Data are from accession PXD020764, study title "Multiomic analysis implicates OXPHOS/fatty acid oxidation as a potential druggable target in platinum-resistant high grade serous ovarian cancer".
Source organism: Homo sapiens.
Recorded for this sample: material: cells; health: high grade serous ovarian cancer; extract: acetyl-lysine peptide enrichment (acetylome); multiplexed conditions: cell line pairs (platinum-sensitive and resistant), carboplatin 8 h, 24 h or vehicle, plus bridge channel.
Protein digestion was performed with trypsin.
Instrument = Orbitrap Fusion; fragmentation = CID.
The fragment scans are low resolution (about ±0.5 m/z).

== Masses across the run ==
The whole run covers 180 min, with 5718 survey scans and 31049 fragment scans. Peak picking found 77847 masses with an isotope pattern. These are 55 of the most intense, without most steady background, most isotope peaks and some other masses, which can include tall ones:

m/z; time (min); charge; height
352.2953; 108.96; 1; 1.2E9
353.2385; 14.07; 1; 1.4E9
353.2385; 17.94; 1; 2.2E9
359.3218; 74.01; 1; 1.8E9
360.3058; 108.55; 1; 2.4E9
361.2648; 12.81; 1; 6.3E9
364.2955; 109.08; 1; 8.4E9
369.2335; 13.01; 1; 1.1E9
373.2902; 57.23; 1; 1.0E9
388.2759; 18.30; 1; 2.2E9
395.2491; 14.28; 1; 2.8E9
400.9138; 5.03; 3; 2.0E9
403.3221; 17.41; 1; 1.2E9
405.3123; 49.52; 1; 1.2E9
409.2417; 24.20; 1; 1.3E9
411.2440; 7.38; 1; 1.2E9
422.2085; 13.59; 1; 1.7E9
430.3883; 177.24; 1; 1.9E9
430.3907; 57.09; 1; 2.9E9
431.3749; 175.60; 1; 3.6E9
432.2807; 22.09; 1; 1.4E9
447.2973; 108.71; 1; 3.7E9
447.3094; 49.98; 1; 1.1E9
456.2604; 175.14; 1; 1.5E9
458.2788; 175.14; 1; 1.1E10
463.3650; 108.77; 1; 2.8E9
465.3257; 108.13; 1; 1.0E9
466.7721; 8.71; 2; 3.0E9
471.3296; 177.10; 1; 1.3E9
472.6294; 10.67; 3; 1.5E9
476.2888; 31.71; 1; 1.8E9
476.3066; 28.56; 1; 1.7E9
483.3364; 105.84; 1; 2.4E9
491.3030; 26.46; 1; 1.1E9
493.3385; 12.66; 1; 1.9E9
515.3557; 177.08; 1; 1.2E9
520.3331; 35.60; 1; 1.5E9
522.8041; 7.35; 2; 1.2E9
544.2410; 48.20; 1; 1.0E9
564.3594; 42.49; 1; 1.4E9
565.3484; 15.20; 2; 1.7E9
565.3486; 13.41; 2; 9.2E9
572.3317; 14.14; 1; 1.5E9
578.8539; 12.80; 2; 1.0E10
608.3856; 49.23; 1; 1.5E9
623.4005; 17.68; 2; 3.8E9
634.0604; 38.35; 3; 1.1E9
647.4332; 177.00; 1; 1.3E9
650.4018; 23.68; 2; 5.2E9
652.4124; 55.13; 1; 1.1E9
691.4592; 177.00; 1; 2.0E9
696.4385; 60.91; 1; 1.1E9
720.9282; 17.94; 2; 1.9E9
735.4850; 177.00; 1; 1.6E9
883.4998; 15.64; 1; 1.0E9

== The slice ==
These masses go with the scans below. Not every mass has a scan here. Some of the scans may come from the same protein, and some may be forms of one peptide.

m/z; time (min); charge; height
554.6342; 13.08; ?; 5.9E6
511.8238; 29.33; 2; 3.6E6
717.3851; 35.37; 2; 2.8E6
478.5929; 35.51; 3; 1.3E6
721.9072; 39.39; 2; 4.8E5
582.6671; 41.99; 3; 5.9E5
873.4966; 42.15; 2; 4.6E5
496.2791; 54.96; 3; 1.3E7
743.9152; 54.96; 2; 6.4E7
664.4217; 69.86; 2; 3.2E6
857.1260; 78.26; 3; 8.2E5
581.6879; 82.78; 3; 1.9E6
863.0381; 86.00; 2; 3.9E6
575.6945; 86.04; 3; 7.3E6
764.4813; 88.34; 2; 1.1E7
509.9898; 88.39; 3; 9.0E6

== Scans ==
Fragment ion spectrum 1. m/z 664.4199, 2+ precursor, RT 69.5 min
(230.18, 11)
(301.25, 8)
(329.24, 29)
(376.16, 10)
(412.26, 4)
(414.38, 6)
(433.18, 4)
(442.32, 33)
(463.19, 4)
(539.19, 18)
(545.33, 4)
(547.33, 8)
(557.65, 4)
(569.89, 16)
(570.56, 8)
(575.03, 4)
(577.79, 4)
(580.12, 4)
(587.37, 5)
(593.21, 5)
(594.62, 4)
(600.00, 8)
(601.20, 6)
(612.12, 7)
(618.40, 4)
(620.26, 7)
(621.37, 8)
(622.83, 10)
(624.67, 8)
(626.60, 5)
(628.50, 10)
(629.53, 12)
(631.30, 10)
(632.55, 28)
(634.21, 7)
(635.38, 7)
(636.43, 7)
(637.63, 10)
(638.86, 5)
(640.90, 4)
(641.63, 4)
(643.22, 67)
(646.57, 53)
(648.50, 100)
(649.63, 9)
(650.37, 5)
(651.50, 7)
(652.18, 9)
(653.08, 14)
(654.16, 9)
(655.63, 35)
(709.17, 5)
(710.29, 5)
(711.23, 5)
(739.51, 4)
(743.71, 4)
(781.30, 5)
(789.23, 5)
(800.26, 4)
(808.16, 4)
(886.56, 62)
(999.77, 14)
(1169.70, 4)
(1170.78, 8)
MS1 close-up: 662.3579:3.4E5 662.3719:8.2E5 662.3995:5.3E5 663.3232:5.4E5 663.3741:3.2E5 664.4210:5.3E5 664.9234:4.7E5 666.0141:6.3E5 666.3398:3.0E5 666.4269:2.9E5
First choice: (+229.16)-VIPELNGK(+229.16)
Certainty: 0.95
Annotation:
a1	301.25
b1	329.24
y1	376.16
a2	414.38
y2	433.18
b2	442.32
b3	539.19
y3	547.33
b4-H2O	650.37
prec-H2O^2	655.63
b5	781.30
y6	886.56
y7	999.77

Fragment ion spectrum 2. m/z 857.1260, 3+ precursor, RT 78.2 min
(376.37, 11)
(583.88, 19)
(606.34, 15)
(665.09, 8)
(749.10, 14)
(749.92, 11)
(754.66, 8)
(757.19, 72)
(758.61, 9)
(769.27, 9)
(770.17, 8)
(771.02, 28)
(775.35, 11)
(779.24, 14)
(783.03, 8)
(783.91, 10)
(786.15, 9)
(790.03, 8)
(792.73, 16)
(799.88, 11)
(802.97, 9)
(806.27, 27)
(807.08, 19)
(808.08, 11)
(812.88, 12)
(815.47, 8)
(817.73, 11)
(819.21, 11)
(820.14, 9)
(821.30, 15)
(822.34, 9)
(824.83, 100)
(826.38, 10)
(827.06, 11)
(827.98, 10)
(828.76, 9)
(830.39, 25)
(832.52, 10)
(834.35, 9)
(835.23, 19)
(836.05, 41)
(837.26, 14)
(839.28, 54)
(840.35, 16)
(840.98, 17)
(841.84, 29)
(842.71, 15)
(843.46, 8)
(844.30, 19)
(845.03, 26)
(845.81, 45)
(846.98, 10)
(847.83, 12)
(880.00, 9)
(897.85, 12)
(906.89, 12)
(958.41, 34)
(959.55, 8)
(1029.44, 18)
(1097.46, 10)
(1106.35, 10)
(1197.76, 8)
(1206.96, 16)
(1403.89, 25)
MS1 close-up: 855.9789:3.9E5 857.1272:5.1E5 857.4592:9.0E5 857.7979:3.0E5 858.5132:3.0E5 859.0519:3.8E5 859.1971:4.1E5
First choice: (+229.16)-QFTPC(+57.02)QLLADHANSPNK(+42.01)K(+229.16)
Certainty: 0.99
Annotation:
y8^2	583.88
b3	606.34
y4	757.19
b11^2	771.02
y12^2	790.03
b12^2	806.27
y5-H2O	826.38
y5	844.30
b14^2	906.89
y6	958.41
y6 isotope	959.55
y7	1029.44
b17^2 or y17-H2O^2	1097.46
y17^2	1106.35

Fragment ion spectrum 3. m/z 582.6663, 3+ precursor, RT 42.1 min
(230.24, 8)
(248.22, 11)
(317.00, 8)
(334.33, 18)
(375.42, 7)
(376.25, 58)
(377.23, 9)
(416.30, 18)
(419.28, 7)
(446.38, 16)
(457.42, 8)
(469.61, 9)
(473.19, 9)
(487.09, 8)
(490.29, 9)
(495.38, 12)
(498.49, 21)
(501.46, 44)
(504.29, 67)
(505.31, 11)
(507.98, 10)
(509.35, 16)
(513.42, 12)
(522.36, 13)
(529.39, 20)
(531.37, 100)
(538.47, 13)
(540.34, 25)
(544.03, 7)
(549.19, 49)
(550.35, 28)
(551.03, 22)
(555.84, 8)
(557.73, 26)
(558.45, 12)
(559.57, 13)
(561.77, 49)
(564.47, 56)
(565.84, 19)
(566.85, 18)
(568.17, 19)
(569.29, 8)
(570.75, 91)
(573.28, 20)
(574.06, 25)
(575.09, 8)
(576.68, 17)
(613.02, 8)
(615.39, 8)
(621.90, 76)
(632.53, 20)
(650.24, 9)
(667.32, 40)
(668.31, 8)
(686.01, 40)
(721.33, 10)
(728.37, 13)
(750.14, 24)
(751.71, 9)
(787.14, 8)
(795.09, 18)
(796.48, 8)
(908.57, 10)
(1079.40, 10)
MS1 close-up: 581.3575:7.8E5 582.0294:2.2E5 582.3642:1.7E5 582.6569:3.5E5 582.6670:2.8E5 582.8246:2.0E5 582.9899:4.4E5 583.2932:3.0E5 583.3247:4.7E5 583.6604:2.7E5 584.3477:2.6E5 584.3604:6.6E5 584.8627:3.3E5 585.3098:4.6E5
First choice: (+229.16)-ASYVASTK(+42.01)YQK(+229.16)
Certainty: 0.99
Annotation:
y3^2	334.33
y1	376.25
y1 isotope	377.23
y4^2	419.28
b7-H2O^2	446.38
y5^2	469.61
y2-NH3	487.09
y2	504.29
y2 isotope	505.31
y6^2	513.42
b8-H2O^2	531.37
y7^2	549.19
prec-H2O^3	576.68
b9^2	621.90
b4	650.24
y3	667.32
y3 isotope	668.31
b10^2	686.01
b5	721.33
b8	1079.40

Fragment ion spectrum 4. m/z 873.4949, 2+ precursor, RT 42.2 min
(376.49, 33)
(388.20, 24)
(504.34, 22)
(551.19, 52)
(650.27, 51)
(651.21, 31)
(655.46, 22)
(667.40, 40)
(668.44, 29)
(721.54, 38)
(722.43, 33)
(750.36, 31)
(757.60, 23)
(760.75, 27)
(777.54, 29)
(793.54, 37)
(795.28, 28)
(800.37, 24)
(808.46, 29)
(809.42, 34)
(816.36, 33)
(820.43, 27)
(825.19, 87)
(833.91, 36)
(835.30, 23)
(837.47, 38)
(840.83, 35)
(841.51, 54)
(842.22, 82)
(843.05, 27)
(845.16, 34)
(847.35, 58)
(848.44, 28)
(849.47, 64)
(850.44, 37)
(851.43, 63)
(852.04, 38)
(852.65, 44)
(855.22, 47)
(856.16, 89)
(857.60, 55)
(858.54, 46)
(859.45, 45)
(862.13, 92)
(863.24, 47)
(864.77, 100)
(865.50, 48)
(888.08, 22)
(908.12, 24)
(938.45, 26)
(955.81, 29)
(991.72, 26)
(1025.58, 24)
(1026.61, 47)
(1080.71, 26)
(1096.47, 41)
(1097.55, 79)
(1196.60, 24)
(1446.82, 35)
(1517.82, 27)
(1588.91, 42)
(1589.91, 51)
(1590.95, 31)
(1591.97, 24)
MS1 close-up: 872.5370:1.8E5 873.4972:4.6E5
Same neutral mass as scan 3, in a different charge state and at about the same time. Recurring here: scan 3's b4, y2 and y3.
First choice: (+229.16)-ASYVASTK(+42.01)YQK(+229.16)
Certainty: 0.99
Annotation:
b2	388.20
y2	504.34
b3	551.19
b4	650.27
y3	667.40
b6	808.46
y4-NH3	820.43
y4	837.47
prec-H2O^2	864.77
y5	938.45
y6	1025.58
y7	1096.47

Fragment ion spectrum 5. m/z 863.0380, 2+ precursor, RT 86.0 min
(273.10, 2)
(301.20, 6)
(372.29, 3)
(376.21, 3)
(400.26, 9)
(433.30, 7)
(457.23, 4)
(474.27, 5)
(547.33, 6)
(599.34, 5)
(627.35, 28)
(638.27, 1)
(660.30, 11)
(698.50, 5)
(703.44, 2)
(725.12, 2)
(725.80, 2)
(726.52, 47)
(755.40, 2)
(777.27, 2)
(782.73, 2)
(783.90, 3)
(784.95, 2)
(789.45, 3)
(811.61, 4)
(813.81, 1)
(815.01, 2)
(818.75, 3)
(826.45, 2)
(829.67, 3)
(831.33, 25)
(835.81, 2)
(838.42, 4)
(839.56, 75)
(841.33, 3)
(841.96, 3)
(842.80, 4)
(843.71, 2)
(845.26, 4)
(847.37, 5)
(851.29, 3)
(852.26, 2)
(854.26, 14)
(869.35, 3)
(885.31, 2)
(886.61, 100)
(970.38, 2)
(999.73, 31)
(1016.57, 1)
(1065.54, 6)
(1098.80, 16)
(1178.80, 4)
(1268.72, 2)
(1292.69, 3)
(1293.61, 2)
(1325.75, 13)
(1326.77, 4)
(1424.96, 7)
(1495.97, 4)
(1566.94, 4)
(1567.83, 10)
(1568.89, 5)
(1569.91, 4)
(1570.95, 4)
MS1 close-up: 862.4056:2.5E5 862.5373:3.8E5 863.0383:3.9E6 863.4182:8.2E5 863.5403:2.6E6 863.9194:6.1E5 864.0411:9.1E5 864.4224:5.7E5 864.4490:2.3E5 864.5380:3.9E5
Compared with scan 1, this peptide measures about 397.24 Da heavier. Recurring here: that scan's y1, y2, y3, y6 and y7. Moved by the same mass: that scan's b1 to 726.52 (b5 here), b2 to 839.56 (b6 here), b5 to 1178.80 (b9 here).
First choice: (+229.16)-AVGK(+42.01)VIPELNGK(+229.16)
Certainty: 0.99
Annotation:
b1	301.20
a2	372.29
y1	376.21
b2	400.26
y2	433.30
b3	457.23
y3	547.33
a4	599.34
b4	627.35
y4	660.30
a5	698.50
b5	726.52
y5	789.45
a6	811.61
b6	839.56
prec-H2O^2	854.26
y6-NH3	869.35
y6	886.61
y7	999.73
b8	1065.54
y8	1098.80
b9	1178.80
b10	1292.69
b10 isotope	1293.61
y10	1325.75
y10 isotope	1326.77
y11	1424.96

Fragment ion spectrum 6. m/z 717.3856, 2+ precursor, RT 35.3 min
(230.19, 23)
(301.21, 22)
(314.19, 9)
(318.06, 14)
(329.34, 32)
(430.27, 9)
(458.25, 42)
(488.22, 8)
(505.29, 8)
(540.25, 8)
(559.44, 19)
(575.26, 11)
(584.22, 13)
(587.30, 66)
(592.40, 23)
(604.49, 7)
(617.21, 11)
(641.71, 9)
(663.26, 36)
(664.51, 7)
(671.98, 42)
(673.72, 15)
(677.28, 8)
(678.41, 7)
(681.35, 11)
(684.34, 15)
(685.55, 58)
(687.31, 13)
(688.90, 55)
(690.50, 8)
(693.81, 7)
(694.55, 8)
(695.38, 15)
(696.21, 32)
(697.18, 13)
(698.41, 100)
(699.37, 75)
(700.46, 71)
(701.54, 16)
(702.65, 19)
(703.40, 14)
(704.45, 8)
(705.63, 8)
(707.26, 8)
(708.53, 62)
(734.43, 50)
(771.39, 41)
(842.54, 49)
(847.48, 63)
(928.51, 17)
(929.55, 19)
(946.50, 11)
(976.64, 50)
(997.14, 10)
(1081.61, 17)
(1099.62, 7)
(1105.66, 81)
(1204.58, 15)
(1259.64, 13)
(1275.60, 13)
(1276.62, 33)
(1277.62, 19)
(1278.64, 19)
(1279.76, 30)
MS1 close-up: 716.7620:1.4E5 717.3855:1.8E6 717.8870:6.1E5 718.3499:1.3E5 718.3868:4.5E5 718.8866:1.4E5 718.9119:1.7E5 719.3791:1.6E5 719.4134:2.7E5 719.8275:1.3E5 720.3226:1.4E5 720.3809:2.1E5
First choice: (+229.16)-VEEIAASK(+42.01)C(+57.02)R
Certainty: 0.99
Annotation:
a1	301.21
b1	329.34
a2	430.27
b2	458.25
y3-NH3	488.22
y3	505.29
a3	559.44
y4-NH3	575.26
b3	587.30
y4	592.40
y5	663.26
prec-H2O^2	708.53
y6	734.43
b5	771.39
b6	842.54
y7	847.48
b7	929.55
y8	976.64
b8-H2O	1081.61
b8	1099.62
y9	1105.66
b9	1259.64

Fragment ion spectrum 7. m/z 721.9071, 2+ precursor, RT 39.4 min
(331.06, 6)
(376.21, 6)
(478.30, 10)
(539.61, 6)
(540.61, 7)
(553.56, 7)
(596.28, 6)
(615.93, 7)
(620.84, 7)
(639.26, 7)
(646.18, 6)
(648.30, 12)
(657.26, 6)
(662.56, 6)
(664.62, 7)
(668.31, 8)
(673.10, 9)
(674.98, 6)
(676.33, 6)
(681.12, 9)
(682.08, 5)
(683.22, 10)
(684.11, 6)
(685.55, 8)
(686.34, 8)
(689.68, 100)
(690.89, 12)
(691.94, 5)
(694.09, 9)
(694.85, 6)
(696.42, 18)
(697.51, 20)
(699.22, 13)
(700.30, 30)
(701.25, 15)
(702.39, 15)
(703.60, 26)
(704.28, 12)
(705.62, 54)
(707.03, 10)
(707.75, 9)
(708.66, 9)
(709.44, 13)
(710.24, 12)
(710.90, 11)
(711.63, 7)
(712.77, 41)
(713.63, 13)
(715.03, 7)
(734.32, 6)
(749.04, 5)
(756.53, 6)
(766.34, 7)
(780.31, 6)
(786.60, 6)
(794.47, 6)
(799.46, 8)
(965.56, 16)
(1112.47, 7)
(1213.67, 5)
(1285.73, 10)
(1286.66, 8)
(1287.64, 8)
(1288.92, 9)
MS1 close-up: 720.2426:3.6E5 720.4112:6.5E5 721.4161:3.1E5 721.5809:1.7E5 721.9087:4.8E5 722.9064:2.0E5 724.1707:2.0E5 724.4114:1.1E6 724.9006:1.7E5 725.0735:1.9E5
First choice: (+229.16)-TFPASGGGYK(+229.16)
Certainty: 0.80
Annotation:
b1	331.06
y1	376.21
b2	478.30
y3	596.28
prec-H2O^2	712.77
y8	965.56
y9	1112.47

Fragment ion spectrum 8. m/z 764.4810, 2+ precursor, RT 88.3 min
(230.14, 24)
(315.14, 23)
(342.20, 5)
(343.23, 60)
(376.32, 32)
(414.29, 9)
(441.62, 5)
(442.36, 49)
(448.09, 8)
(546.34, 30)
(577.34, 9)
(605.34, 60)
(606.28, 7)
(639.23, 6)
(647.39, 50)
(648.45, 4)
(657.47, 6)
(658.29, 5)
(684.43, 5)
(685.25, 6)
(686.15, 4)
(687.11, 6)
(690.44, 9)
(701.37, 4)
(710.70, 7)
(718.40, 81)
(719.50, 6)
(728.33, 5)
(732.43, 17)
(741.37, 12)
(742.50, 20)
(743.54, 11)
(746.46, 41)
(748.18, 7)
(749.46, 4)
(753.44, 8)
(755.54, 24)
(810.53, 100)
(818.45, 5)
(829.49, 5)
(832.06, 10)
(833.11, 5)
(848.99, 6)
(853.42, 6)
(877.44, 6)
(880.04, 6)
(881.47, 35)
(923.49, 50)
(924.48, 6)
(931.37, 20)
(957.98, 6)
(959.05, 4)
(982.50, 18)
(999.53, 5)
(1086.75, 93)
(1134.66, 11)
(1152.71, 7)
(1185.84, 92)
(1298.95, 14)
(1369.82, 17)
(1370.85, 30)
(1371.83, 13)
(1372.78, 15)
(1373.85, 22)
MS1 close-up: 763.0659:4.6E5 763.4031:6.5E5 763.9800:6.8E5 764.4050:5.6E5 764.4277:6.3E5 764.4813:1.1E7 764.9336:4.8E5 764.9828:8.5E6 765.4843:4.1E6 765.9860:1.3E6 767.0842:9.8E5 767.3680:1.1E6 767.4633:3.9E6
First choice: (+229.16)-IVYLYTK(+42.01)K(+229.16)
Certainty: 0.99
Annotation:
a1	315.14
b1	343.23
y1	376.32
a2	414.29
b2	442.36
y2	546.34
a3	577.34
b3	605.34
b3 isotope	606.28
y3	647.39
y3 isotope	648.45
a4	690.44
b4-NH3	701.37
b4	718.40
b4 isotope	719.50
prec-H2O^2	755.54
y4	810.53
a5	853.42
b5	881.47
y5	923.49
y5 isotope	924.48
b6	982.50
y6	1086.75
b7-H2O	1134.66
b7	1152.71
y7	1185.84

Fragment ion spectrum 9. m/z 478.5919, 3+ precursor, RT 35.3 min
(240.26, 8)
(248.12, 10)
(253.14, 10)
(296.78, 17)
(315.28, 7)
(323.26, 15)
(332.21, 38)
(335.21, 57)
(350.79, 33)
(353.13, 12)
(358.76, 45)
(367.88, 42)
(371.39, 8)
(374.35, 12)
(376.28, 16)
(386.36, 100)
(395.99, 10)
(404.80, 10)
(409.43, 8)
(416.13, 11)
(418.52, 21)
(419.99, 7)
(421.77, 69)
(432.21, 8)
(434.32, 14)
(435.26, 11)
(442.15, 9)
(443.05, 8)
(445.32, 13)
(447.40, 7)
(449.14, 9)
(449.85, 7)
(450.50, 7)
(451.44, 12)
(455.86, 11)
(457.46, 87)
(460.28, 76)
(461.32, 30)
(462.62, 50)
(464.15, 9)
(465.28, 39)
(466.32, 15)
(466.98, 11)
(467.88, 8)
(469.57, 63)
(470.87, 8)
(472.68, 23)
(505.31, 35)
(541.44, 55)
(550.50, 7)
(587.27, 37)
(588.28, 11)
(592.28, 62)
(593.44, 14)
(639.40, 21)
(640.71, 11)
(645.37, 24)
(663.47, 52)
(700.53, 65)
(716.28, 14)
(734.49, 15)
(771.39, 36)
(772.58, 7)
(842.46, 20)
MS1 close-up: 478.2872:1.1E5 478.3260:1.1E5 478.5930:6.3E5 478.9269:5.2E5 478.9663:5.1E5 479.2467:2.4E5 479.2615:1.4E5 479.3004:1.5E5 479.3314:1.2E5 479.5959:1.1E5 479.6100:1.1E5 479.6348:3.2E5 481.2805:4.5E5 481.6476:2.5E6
Same neutral mass as scan 6, in a different charge state and at about the same time. Shared peaks include that scan's b3, b5, b6, y3, y4, y5 and y6.
First choice: (+229.16)-VEEIAASK(+42.01)C(+57.02)R
Certainty: 0.99
Annotation:
y4^2	296.78
y5^2	332.21
y2	335.21
y6^2	367.88
b5^2	386.36
b6^2	421.77
b7^2	465.28
prec-H2O^3	472.68
y3	505.31
b8^2	550.50
b3	587.27
b3 isotope	588.28
y4	592.28
y4 isotope	593.44
y5	663.47
b4	700.53
y6	734.49
b5	771.39
b5 isotope	772.58
b6	842.46

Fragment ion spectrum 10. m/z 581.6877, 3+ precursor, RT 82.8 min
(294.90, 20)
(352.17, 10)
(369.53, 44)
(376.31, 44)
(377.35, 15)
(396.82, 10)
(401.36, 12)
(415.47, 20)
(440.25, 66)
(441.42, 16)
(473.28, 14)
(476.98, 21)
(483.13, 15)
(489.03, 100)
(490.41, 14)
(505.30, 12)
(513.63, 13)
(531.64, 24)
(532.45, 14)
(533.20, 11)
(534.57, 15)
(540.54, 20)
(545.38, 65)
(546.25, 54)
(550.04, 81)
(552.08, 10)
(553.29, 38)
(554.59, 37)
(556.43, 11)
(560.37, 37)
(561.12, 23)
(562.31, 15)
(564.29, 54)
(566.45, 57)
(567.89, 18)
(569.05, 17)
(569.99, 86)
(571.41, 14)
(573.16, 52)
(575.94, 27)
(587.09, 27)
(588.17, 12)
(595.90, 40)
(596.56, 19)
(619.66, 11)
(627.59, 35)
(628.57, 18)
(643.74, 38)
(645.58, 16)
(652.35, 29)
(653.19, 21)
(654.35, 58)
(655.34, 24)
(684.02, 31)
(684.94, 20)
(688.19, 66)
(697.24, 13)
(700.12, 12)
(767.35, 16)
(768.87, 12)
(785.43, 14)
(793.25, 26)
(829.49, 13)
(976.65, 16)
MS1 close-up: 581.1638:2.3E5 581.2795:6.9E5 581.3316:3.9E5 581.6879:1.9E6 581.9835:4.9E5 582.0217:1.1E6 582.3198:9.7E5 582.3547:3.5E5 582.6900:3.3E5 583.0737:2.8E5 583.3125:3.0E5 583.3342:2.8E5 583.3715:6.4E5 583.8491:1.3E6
First choice: (+229.16)-RVASSVFITLAPPR
Certainty: 0.99
Annotation:
y3-NH3	352.17
b6^2	415.47
y4	440.25
y4 isotope	441.42
b7^2	489.03
b8^2	545.38
y5	553.29
b3	556.43
prec-H2O^3	575.94
b9^2	595.90
b10^2	652.35
y6	654.35
y6 isotope	655.34
b11^2	688.19
b13^2	785.43
b6	829.49
b7	976.65

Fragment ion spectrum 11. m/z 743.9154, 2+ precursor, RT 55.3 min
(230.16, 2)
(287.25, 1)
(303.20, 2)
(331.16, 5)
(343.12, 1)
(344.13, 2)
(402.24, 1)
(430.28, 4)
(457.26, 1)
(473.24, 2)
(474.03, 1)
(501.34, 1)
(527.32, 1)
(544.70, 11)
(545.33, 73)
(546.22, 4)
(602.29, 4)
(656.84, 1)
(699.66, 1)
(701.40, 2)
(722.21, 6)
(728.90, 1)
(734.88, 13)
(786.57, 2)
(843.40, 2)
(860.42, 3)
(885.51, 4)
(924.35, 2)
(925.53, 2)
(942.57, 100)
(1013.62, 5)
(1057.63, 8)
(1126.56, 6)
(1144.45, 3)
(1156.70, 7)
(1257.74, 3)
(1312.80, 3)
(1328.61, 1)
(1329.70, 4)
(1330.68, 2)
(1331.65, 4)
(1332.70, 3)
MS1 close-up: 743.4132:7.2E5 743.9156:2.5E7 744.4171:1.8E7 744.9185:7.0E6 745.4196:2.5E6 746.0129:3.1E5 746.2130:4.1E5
First choice: (+229.16)-TVDGPSGK(+42.01)LWR
Certainty: 0.99
Annotation:
b1	331.16
b2	430.28
b3	545.33
b3 isotope	546.22
b4	602.29
prec-H2O^2	734.88
y7	885.51
y8	942.57
b8	1013.62
y9	1057.63
b9	1126.56
y10	1156.70
b10	1312.80

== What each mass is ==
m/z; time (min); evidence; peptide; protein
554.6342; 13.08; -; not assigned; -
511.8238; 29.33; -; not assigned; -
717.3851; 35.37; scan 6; (+229.16)-VEEIAASK(+42.01)C(+57.02)R; RPL18A
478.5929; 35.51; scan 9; (+229.16)-VEEIAASK(+42.01)C(+57.02)R; RPL18A
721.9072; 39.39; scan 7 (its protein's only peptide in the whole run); (+229.16)-TFPASGGGYK(+229.16) (uncertain); IRS2, if the peptide is right (rests on one peptide)
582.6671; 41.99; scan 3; (+229.16)-ASYVASTK(+42.01)YQK(+229.16); CTNNA1 (or a close relative)
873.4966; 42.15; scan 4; (+229.16)-ASYVASTK(+42.01)YQK(+229.16); CTNNA1 (or a close relative)
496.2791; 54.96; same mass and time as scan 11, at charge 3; (+229.16)-TVDGPSGK(+42.01)LWR; GAPDH
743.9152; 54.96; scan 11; (+229.16)-TVDGPSGK(+42.01)LWR; GAPDH
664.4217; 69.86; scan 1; (+229.16)-VIPELNGK(+229.16); GAPDH
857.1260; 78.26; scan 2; (+229.16)-QFTPC(+57.02)QLLADHANSPNK(+42.01)K(+229.16); HADHA
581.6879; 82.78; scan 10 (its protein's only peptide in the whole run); (+229.16)-RVASSVFITLAPPR; FBLIM1 (rests on one peptide)
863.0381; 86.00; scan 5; (+229.16)-AVGK(+42.01)VIPELNGK(+229.16); GAPDH
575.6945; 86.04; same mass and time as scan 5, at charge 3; (+229.16)-AVGK(+42.01)VIPELNGK(+229.16); GAPDH
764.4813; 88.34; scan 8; (+229.16)-IVYLYTK(+42.01)K(+229.16); RPL34
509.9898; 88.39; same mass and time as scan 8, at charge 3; (+229.16)-IVYLYTK(+42.01)K(+229.16); RPL34

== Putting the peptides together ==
- Scans 1, 5 and 11: 3 peptides of Glyceraldehyde-3-phosphate dehydrogenase (GAPDH, P04406). These scans cover residues 187-197 and 216-227 of its 335 residues.